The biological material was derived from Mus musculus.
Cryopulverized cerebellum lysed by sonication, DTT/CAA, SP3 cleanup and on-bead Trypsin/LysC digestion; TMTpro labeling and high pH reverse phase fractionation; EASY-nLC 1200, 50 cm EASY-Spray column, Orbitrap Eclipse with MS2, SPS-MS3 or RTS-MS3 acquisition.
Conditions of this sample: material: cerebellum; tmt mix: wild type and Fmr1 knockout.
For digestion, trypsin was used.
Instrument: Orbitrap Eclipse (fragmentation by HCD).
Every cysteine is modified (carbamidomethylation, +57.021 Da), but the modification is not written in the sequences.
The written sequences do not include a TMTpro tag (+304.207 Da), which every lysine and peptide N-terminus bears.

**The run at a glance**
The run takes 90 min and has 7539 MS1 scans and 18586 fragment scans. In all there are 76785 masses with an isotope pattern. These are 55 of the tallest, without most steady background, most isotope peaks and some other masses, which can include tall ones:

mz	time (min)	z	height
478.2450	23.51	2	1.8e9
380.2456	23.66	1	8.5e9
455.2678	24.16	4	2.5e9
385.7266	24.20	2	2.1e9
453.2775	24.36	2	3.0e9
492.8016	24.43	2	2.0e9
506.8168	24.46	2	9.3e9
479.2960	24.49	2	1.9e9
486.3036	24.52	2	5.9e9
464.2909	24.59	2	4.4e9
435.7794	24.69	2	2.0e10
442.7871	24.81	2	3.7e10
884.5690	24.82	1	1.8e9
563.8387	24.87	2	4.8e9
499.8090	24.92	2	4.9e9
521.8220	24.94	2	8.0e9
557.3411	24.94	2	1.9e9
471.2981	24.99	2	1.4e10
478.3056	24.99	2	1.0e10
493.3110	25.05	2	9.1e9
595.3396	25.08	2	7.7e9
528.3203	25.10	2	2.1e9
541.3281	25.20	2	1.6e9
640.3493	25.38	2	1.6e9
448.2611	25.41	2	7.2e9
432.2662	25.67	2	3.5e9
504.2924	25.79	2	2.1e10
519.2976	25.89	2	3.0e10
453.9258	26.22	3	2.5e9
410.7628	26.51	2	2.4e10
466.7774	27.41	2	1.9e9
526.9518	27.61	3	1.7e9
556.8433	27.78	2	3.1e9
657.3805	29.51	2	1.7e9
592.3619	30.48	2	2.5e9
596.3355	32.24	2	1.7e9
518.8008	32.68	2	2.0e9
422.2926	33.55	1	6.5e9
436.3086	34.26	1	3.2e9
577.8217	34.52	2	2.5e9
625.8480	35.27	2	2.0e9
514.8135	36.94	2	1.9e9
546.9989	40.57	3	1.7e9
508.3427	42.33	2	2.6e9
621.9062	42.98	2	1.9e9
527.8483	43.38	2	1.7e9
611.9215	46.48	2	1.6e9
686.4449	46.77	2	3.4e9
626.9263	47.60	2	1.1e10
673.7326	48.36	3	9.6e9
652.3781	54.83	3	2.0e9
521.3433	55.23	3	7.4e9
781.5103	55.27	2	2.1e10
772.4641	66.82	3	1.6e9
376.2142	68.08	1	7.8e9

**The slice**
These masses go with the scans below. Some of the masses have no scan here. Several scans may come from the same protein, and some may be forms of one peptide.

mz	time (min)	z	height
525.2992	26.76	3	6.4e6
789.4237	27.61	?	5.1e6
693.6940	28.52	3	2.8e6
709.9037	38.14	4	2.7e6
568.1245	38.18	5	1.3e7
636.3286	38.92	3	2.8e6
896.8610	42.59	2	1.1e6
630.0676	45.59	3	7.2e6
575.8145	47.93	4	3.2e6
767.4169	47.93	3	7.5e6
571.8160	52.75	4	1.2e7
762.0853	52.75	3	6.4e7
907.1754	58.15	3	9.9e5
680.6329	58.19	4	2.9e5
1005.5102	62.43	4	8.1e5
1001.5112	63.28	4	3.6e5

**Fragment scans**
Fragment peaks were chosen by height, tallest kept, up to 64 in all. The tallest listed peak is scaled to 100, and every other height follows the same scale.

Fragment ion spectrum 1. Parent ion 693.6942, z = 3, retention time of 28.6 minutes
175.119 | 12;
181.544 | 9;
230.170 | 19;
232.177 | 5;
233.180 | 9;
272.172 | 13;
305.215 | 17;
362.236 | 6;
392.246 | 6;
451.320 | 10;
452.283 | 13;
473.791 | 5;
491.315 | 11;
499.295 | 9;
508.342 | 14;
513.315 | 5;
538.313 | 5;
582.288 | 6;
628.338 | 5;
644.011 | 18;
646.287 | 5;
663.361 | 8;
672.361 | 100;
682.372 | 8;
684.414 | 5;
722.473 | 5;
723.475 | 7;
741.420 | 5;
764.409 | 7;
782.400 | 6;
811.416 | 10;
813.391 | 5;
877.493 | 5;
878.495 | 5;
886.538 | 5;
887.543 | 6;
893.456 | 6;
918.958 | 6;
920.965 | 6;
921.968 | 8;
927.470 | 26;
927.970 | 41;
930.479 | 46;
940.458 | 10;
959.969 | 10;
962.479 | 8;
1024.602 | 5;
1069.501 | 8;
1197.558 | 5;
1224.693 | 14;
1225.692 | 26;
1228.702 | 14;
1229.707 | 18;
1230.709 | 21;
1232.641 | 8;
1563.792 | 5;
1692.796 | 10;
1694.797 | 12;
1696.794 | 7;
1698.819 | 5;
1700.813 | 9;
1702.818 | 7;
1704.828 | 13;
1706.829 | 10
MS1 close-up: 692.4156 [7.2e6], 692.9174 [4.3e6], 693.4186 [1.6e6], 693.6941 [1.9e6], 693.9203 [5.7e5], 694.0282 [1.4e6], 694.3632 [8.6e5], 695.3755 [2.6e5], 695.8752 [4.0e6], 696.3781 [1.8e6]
Assignments: {"precursor-CH4SO 3+": 672.361, "intact tag": 305.215, "b1": 452.283, "y1": 175.119, "b4": 811.416, "b5": 940.458, "b6": 1069.501, "b3": 682.372, "y10-CH4SO": 1563.792, "b7": 1197.558}
Assignment: FTEEEEQQM[+15.9949]KR (0.90)
Source protein: Proline dehydrogenase 1, mitochondrial (Prodh, Q9WU79)

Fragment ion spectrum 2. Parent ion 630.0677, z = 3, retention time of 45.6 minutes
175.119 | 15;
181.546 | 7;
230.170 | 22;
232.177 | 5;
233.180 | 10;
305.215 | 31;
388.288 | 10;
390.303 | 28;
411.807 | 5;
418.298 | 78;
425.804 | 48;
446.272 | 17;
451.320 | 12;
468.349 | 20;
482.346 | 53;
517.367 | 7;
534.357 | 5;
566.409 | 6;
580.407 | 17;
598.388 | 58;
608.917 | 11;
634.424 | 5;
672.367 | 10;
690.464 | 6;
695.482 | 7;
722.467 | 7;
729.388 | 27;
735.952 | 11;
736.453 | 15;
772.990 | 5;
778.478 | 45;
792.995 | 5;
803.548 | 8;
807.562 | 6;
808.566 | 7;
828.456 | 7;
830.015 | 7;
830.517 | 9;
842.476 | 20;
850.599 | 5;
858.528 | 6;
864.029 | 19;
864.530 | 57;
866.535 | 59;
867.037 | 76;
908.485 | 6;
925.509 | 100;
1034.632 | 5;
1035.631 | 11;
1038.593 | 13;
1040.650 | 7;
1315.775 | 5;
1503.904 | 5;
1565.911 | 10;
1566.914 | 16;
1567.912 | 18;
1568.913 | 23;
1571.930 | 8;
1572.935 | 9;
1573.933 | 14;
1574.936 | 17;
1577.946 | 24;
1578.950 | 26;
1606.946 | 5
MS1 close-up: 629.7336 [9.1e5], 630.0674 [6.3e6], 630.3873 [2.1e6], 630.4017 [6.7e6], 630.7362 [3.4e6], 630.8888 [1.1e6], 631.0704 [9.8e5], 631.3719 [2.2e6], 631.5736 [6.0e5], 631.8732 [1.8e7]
Assignments: {"y9": 925.509, "b1": 418.298, "b3 2+": 482.346, "b2 2+": 425.804, "intact tag": 305.215, "a1": 390.303, "y7": 729.388, "y4": 446.272, "b5 2+": 580.407, "y1": 175.119, "y11 2+ M+1": 736.453, "y10": 1038.593, "y11 2+": 735.952, "b6 2+": 608.917, "y6": 672.367, "y8": 828.456, "y9-NH3": 908.485, "b2": 850.599}
Assignment: IKIPVGPETLGR (0.99)
Source protein: ATP synthase F(1) complex catalytic subunit beta, mitochondrial (Atp5f1b, P56480)

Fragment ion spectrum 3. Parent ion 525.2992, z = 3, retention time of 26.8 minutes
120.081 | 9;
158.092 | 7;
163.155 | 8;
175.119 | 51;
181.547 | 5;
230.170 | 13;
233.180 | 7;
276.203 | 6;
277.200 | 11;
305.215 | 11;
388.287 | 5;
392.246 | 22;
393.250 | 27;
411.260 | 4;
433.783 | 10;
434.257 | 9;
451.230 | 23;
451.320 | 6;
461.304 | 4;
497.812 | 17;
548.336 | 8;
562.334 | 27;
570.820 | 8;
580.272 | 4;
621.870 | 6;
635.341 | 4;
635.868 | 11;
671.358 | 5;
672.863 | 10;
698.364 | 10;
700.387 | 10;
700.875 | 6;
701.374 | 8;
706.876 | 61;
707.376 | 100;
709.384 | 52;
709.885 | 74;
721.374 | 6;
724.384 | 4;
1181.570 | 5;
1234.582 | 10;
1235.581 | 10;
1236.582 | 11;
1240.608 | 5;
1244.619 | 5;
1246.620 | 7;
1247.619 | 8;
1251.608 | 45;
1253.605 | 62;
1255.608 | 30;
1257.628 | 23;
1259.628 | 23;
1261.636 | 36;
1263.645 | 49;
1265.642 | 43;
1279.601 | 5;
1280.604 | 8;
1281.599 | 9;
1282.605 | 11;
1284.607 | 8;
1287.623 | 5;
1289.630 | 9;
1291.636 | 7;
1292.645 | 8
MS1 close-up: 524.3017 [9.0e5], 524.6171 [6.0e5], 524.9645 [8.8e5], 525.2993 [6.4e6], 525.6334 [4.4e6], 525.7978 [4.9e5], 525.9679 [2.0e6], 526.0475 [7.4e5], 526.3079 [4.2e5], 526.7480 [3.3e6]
Assignments: {"y1": 175.119, "b4 2+": 562.334, "y3": 451.230, "b3 2+": 497.812, "b5 2+": 635.868, "intact tag": 305.215, "b2 2+": 433.783, "b6 2+": 700.387, "imm F": 120.081, "b1": 434.257, "y6 2+": 570.820, "y1-NH3": 158.092, "y4": 580.272}
Assignment: EKQEFER (0.99)
Source protein: Nucleolar transcription factor 1 (Ubtf, P25976)

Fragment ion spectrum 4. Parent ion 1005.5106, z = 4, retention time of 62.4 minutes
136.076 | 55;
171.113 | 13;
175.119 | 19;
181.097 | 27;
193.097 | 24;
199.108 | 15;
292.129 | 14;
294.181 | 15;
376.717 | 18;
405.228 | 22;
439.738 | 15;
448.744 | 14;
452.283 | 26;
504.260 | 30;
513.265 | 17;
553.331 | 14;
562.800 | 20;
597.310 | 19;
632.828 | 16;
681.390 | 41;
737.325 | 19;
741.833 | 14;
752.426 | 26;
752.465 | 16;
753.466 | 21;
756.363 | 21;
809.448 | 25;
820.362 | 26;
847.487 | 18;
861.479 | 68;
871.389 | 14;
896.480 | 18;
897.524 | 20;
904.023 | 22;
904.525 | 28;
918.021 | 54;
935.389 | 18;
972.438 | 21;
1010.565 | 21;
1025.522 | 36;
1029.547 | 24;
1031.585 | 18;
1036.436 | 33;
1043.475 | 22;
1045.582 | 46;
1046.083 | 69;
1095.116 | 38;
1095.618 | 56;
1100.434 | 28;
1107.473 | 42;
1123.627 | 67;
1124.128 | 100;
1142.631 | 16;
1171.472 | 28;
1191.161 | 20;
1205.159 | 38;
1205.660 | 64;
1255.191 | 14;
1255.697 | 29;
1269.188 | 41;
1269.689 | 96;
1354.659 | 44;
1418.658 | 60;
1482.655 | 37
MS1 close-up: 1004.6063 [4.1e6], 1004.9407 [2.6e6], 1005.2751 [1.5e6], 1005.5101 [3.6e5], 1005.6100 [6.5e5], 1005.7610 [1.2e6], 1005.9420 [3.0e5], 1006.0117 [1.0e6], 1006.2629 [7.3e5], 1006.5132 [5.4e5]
Assignments: {"b20 2+ M+1": 1124.128, "b22 2+ M+1": 1269.689, "b18 2+ M+1": 1046.083, "b14 2+": 861.479, "b20 2+": 1123.627, "b21 2+ M+1": 1205.660, "y13-CH4SO": 1418.658, "b19 2+ M+1": 1095.618, "imm Y": 136.076, "b15 2+": 918.021, "b18 2+": 1045.582, "y10-CH4SO": 1107.473, "b3": 681.390, "b22 2+": 1269.188, "b19 2+": 1095.116, "b21 2+": 1205.159, "y13": 1482.655, "b7": 1025.522, "y9-CH4SO": 1036.436, "y9": 1100.434, "y10": 1171.472, "b4": 752.426, "y7-CH4SO": 820.362, "b1": 452.283, "b5": 809.448, "y6": 737.325, "y1": 175.119, "b6": 896.480, "y8-CH4SO": 935.389, "y13 2+": 741.833, "b2": 553.331}
Assignment: FTQAGSEVSALLGRIPSAVGYQPTLATDM[+15.9949]GTM[+15.9949]QER (0.99)
Source protein: ATP synthase F(1) complex catalytic subunit beta, mitochondrial (Atp5f1b, P56480)

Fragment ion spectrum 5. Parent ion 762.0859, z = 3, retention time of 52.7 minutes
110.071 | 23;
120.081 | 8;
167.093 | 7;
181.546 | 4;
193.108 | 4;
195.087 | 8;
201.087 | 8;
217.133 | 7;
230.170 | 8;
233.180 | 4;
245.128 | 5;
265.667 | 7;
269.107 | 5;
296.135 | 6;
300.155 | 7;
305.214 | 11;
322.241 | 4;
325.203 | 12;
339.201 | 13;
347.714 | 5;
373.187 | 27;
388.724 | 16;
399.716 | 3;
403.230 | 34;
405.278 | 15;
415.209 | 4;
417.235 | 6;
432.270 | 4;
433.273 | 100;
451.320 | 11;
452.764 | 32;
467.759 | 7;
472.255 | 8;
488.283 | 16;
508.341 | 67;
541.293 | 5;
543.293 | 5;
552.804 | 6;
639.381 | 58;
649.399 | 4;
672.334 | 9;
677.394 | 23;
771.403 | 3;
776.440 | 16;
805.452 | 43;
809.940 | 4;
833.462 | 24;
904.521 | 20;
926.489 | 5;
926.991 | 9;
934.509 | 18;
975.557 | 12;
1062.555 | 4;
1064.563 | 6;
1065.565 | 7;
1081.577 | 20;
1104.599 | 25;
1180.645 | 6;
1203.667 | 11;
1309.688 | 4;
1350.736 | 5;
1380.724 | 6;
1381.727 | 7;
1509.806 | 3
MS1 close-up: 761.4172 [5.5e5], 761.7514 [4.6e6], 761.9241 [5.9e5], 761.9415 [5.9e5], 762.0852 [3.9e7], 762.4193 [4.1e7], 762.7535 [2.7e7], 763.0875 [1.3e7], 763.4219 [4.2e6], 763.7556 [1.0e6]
Assignments: {"b1": 433.273, "y2": 508.341, "y3": 639.381, "b4": 805.452, "int PFQ": 373.187, "b7": 1104.599, "y5": 833.462, "b3": 677.394, "imm H": 110.071, "b5": 904.521, "y7": 1081.577, "y6": 934.509, "y4": 776.440, "y4 2+": 388.724, "a1": 405.278, "b6": 975.557, "b8": 1203.667, "intact tag": 305.214, "y1": 451.320, "y14 2+ M+1": 926.991, "int PFQVAE": 672.334, "int PFQV": 472.255, "int AE": 201.087, "imm F": 120.081, "int GH": 195.087, "int VAE": 300.155, "int PF-CO": 217.133, "y6 2+": 467.759, "y10 M+1": 1381.727, "int GH-CO": 167.093, "y10": 1380.724, "y5 2+": 417.235, "int TGH": 296.135, "y8": 1180.645, "y7 2+": 541.293, "y14 2+": 926.489, "int HM": 269.107, "int PF": 245.128, "int PFQVA": 543.293, "b9": 1350.736, "y9": 1309.688, "a3": 649.399}
Assignment: QPFQVAEVFTGHMGK (0.99)
Source protein: ATP synthase F(1) complex catalytic subunit beta, mitochondrial (Atp5f1b, P56480)

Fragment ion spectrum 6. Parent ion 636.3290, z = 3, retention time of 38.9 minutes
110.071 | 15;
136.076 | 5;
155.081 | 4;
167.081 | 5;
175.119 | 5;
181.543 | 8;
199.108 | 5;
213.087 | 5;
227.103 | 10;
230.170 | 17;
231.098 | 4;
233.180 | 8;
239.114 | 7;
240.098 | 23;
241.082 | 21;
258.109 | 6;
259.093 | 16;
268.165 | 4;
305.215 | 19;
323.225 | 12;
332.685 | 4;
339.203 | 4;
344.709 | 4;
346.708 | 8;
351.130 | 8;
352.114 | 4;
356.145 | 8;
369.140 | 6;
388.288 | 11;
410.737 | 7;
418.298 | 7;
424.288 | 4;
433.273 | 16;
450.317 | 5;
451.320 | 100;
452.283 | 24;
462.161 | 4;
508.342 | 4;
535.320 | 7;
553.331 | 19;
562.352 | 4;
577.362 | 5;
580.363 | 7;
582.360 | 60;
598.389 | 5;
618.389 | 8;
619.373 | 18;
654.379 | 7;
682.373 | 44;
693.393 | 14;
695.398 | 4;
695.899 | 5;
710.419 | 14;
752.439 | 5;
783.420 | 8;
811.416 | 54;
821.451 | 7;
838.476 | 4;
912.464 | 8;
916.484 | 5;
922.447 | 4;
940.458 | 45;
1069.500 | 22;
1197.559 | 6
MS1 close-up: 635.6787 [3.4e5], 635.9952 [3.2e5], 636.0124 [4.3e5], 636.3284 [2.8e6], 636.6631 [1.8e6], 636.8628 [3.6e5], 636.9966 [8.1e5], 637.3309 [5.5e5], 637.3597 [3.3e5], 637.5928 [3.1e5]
Against scan 1, this peptide measures about 172.10 Da lighter. The peaks in common include that scan's b1, b3, b4, b5, b6 and b7.
Assignments: {"y1": 451.320, "y2": 582.360, "b4": 811.416, "b5": 940.458, "b3": 682.373, "b1": 452.283, "int EQ-H2O": 240.098, "b6": 1069.500, "int EE-H2O": 241.082, "intact tag": 305.215, "b2": 553.331, "int EE": 259.093, "y3": 710.419, "y3-NH3": 693.393, "a4": 783.420, "a5": 912.464, "b2-H2O": 535.320, "y4-NH3": 821.451, "a3": 654.379, "b7": 1197.559, "int EQ": 258.109, "int TE-H2O": 213.087, "a1": 424.288, "int TE": 231.098, "y4": 838.476, "b5-H2O": 922.447}
Assignment: FTEEEEQQMK (0.99)
Source protein: Proline dehydrogenase 1, mitochondrial (Prodh, Q9WU79)

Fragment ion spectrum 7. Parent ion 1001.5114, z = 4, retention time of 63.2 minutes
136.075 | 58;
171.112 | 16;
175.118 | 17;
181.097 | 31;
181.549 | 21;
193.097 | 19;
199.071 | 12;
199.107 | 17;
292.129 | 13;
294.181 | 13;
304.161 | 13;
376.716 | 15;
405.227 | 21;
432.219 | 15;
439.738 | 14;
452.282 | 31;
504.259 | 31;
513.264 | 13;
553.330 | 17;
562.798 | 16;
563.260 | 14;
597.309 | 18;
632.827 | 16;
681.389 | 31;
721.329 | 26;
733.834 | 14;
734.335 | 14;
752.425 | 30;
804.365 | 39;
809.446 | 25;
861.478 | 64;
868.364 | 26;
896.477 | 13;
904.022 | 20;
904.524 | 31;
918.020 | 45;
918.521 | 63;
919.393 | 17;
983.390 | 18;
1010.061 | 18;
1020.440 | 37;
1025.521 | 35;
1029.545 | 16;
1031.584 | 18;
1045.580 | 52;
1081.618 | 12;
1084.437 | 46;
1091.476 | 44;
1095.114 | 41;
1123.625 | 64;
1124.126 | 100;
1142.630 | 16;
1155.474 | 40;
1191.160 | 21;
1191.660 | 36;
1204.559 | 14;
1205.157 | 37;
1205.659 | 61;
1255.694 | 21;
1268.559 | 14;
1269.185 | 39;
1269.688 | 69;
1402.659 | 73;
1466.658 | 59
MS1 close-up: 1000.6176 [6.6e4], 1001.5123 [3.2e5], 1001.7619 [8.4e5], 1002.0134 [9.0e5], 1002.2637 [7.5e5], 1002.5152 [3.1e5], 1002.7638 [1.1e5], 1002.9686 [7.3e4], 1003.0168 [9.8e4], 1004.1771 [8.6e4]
Against scan 4, the neutral mass is about 16.00 Da lighter. The peaks in common include that scan's b14 2+, b15 2+, b18 2+, b19 2+, b20 2+, b21 2+, b22 2+ and y1. Shifted by that mass, divided by the ion's charge: scan 4's y6 to 721.329, y9 to 1084.437, y10 to 1155.474, y13 to 1466.658, y13 2+ to 733.834.
Assignments: {"b20 2+ M+1": 1124.126, "y13-CH4SO": 1402.659, "b22 2+ M+1": 1269.688, "b20 2+": 1123.625, "b14 2+": 861.478, "b15 2+ M+1": 918.521, "b21 2+ M+1": 1205.659, "y13": 1466.658, "imm Y": 136.075, "b18 2+": 1045.580, "y9": 1084.437, "b15 2+": 918.020, "y10-CH4SO": 1091.476, "b19 2+": 1095.114, "y10": 1155.474, "b22 2+": 1269.185, "y7-CH4SO": 804.365, "b21 2+": 1205.157, "y9-CH4SO": 1020.440, "b7": 1025.521, "b1": 452.282, "b3": 681.389, "int PT-H2O": 181.097, "b4": 752.425, "y6": 721.329, "y7": 868.364, "b5": 809.446, "y8": 983.390, "b17 2+": 1010.061, "int PT": 199.107, "b2": 553.330, "y8-CH4SO": 919.393, "y1": 175.118, "int LG": 171.112, "y3": 432.219, "y4": 563.260, "y11-CH4SO": 1204.559, "y13 2+ M+1": 734.335, "y13 2+": 733.834, "y11": 1268.559, "int YQ": 292.129, "y2": 304.161, "b6": 896.477}
Assignment: FTQAGSEVSALLGRIPSAVGYQPTLATDM[+15.9949]GTMQER (0.98)
Source protein: ATP synthase F(1) complex catalytic subunit beta, mitochondrial (Atp5f1b, P56480)

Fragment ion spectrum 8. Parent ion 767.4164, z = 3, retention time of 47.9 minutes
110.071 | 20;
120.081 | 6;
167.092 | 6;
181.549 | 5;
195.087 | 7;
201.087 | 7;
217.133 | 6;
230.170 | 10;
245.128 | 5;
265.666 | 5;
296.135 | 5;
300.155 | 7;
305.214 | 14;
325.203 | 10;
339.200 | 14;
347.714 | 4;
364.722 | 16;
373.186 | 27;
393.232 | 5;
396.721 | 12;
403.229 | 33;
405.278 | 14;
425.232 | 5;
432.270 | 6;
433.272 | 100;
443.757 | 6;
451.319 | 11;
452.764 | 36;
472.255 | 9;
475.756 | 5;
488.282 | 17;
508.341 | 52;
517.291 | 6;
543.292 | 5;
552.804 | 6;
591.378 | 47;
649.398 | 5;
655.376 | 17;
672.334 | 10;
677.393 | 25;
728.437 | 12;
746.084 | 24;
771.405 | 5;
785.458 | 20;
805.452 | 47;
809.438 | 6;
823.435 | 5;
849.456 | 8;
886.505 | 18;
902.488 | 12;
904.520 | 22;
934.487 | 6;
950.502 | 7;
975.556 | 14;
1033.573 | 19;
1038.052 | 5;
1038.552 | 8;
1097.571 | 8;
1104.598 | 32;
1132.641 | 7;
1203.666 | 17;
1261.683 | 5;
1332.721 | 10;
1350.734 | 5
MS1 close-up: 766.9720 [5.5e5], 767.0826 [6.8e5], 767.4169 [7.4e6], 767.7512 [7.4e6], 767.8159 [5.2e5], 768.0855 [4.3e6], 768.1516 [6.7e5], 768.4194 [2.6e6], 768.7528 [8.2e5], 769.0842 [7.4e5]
Compared with scan 5, this peptide measures about 15.99 Da heavier. Shared peaks include that scan's b4, b5, b6, b7, b8, b9, y1 and y2. Moved by the same mass, divided by the ion's charge: scan 5's y3 to 655.376, y4 2+ to 396.721, y5 to 849.456, y5 2+ to 425.232, y6 to 950.502.
Assignments: {"b1": 433.272, "y2": 508.341, "y3-CH4SO": 591.378, "b4": 805.452, "b7": 1104.598, "int PFQ": 373.186, "b3": 677.393, "precursor-CH4SO 3+": 746.084, "b5": 904.520, "imm H": 110.071, "y5-CH4SO": 785.458, "y7-CH4SO": 1033.573, "b5-H2O": 886.505, "y3": 655.376, "b8": 1203.666, "y4-CH4SO 2+": 364.722, "intact tag": 305.214, "a1": 405.278, "b6": 975.556, "y4-CH4SO": 728.437, "y14-CH4SO 2+": 902.488, "y4 2+": 396.721, "y1": 451.319, "int PFQVAE": 672.334, "b9-H2O": 1332.721, "int PFQV": 472.255, "y5": 849.456, "y7": 1097.571, "y6": 950.502, "y8-CH4SO": 1132.641, "int VAE": 300.155, "int AE": 201.087, "int GH": 195.087, "imm F": 120.081, "int GH-CO": 167.092, "y6-CH4SO 2+": 443.757, "y14 2+": 934.487, "int PF-CO": 217.133, "y5 2+": 425.232, "y6 2+": 475.756, "int PFQVA": 543.292, "b9": 1350.734, "b12 2+": 823.435, "y5-CH4SO 2+": 393.232, "y9-CH4SO": 1261.683, "int PF": 245.128, "int TGH": 296.135, "a3": 649.398}
Assignment: QPFQVAEVFTGHM[+15.9949]GK (0.99)
Source protein: ATP synthase F(1) complex catalytic subunit beta, mitochondrial (Atp5f1b, P56480)

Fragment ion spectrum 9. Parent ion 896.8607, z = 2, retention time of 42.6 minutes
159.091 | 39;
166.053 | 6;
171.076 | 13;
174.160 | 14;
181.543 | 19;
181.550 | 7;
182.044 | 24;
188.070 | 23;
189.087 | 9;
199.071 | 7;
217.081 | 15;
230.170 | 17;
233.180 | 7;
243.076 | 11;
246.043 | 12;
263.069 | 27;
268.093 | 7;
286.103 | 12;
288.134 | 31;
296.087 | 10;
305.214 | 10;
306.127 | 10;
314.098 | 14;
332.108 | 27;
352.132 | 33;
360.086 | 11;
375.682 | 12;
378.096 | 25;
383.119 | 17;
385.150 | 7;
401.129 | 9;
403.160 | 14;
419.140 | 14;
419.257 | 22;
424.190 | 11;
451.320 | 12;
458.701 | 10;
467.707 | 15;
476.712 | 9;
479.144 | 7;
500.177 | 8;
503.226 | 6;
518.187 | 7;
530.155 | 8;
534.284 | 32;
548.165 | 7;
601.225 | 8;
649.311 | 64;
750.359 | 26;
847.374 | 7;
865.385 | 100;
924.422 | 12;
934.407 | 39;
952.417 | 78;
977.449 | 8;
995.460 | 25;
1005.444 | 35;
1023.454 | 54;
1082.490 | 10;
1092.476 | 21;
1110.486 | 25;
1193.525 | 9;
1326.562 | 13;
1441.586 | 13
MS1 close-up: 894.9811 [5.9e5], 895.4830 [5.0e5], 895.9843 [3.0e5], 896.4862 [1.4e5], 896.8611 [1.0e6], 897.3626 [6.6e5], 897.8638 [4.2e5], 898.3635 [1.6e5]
Assignments: {"b5": 865.385, "b6": 952.417, "b3": 649.311, "b7": 1023.454, "b6-H2O": 934.407, "imm W": 159.091, "b7-H2O": 1005.444, "y2": 352.132, "b2": 534.284, "y2-CH4SO": 288.134, "int DDT": 332.108, "int DM[+15.9949]": 263.069, "b4": 750.359, "int DDM[+15.9949]": 378.096, "a7": 995.460, "b8": 1110.486, "b1": 419.257, "b8-H2O": 1092.476, "int DT": 217.081, "int DDT-H2O": 314.098, "int DTDS": 419.140, "y3-CH4SO": 403.160, "b10": 1326.562, "b11": 1441.586, "int ST-H2O": 171.076, "a6": 924.422, "a8": 1082.490, "intact tag": 305.214, "int ST": 189.087, "b9-H2O": 1193.525, "int DT-H2O": 199.071, "y4-CH4SO": 518.187, "b5-H2O": 847.374, "int TDDM[+15.9949]": 479.144}
Assignment: NDDTDSASTDDM[+15.9949]W (0.99)
Source protein: Protein phosphatase 1A (Ppm1a, P49443)

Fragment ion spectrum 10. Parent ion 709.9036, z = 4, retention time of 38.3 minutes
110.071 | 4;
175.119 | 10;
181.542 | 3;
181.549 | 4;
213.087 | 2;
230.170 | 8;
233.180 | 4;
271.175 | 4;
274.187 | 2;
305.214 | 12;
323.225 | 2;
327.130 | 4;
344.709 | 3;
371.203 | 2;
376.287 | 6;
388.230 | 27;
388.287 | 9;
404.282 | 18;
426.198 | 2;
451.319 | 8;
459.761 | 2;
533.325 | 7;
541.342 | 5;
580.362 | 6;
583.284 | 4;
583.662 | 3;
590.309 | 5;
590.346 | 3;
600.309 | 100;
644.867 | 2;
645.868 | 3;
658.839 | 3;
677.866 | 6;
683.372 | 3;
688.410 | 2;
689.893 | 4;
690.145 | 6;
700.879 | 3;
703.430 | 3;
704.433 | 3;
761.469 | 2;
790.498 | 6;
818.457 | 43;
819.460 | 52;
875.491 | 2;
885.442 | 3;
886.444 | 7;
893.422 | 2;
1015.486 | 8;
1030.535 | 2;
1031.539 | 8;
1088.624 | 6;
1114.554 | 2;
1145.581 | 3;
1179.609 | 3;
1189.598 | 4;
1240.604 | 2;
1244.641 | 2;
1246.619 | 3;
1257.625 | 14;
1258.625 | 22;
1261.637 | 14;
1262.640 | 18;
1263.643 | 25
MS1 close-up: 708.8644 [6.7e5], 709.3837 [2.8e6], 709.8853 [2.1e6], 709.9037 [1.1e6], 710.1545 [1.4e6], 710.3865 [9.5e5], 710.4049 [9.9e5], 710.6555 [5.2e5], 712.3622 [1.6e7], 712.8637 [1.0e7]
Assignments: {"b1": 404.282, "intact tag": 305.214, "y1": 451.319, "y4": 790.498, "a1": 376.287, "y2": 580.362, "y7": 1088.624, "b7 2+": 590.309, "b2": 541.342, "b2 2+": 271.175, "imm H": 110.071, "b7": 1179.609, "b3 2+": 344.709, "b8 2+": 658.839, "b9 3+": 583.662, "b5-H2O 2+": 459.761, "b3": 688.410}
Assignment: VHFFTQDHKPSNPLEK (0.99)
Source protein: Protein phosphatase 1A (Ppm1a, P49443)
Another precursor seems to contribute: VEGLDPDNVR (2+, m/z 709.38): y1 175.119, y2 274.187, y3 388.230, b2 533.325, b3 590.346, y5 600.309, b4 703.430, b5 818.457, y8 885.442, b7 1030.535

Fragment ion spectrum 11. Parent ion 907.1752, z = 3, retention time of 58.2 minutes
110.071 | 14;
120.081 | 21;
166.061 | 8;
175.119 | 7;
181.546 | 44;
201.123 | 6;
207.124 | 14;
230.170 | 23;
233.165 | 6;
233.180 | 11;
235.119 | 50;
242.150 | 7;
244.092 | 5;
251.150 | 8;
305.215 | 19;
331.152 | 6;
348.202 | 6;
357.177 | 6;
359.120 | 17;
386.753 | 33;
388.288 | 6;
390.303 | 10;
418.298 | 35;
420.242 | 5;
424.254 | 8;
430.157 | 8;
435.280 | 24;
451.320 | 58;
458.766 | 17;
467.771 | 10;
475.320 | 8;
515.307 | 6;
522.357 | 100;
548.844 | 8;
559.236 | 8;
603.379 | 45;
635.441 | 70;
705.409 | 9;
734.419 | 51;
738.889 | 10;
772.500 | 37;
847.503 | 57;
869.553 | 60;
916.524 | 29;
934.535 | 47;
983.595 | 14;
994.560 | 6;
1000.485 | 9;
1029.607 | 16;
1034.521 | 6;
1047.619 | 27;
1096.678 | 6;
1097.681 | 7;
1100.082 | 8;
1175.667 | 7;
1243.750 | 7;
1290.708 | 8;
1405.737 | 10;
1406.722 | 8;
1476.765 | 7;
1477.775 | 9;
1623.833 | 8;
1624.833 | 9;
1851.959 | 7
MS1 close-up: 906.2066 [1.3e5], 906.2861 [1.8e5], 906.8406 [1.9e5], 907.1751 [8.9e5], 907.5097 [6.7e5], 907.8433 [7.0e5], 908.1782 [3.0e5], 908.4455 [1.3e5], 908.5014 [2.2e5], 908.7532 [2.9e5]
Assignments: {"y2": 522.357, "y3": 635.441, "y5": 869.553, "y1": 451.320, "b5": 847.503, "b4": 734.419, "int PH": 235.119, "b6": 934.535, "b3": 603.379, "y4": 772.500, "b1": 418.298, "y4 2+": 386.753, "b6-H2O": 916.524, "b7": 1047.619, "y5 2+": 435.280, "imm F": 120.081, "intact tag": 305.215, "int QDD": 359.120, "b7-H2O": 1029.607, "y6": 983.595, "imm H": 110.071, "int PH-CO": 207.124, "b10": 1405.737, "a1": 390.303, "b12 M+1": 1624.833, "b11 M+1": 1477.775, "int HL": 251.150, "int QDDA": 430.157, "b12": 1623.833, "y7 2+": 548.844, "b2": 475.320, "b9": 1290.708, "b11": 1476.765, "y7 M+1": 1097.681, "y8": 1243.750, "b8": 1175.667, "int IQ": 242.150, "b16-NH3 2+": 1034.521, "int LS": 201.123, "int PHL": 348.202, "int IQD": 357.177, "y7": 1096.678, "int QD": 244.092}
Assignment: LGQMLSIQDDAFINPHLAK (0.99)
Source protein: Atypical kinase COQ8A, mitochondrial (Coq8a, Q60936)

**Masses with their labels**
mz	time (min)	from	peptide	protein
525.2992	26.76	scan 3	EKQEFER	Ubtf
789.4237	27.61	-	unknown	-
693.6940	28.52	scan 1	FTEEEEQQM[+15.9949]KR	Prodh
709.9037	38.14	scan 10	VHFFTQDHKPSNPLEK	Ppm1a
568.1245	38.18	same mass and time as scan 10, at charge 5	VHFFTQDHKPSNPLEK	Ppm1a
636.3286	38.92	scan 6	FTEEEEQQMK	Prodh
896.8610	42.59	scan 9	NDDTDSASTDDM[+15.9949]W	Ppm1a
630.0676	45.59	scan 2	IKIPVGPETLGR	Atp5f1b
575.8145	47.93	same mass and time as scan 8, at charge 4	QPFQVAEVFTGHM[+15.9949]GK	Atp5f1b
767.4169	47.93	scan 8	QPFQVAEVFTGHM[+15.9949]GK	Atp5f1b
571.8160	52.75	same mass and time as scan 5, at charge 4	QPFQVAEVFTGHMGK	Atp5f1b
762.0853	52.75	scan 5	QPFQVAEVFTGHMGK	Atp5f1b
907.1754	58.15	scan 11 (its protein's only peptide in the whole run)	LGQMLSIQDDAFINPHLAK	Coq8a (rests on one peptide)
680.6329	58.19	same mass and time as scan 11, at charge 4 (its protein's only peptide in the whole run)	LGQMLSIQDDAFINPHLAK	Coq8a (rests on one peptide)
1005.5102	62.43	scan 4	FTQAGSEVSALLGRIPSAVGYQPTLATDM[+15.9949]GTM[+15.9949]QER	Atp5f1b
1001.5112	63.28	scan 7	FTQAGSEVSALLGRIPSAVGYQPTLATDM[+15.9949]GTMQER	Atp5f1b

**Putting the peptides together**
- Scans 1 and 6: 2 peptides of Proline dehydrogenase 1, mitochondrial (Prodh, Q9WU79). These scans cover residues 347-357 of its 599 residues.
- Scans 2, 4, 5, 7 and 8: 3 peptides of ATP synthase F(1) complex catalytic subunit beta, mitochondrial (Atp5f1b, P56480). These scans cover residues 132-143, 311-345 and 466-480 of its 529 residues.
- Scans 9 and 10: 2 peptides of Protein phosphatase 1A (Ppm1a, P49443). These scans cover residues 157-172 and 370-382 of its 382 residues.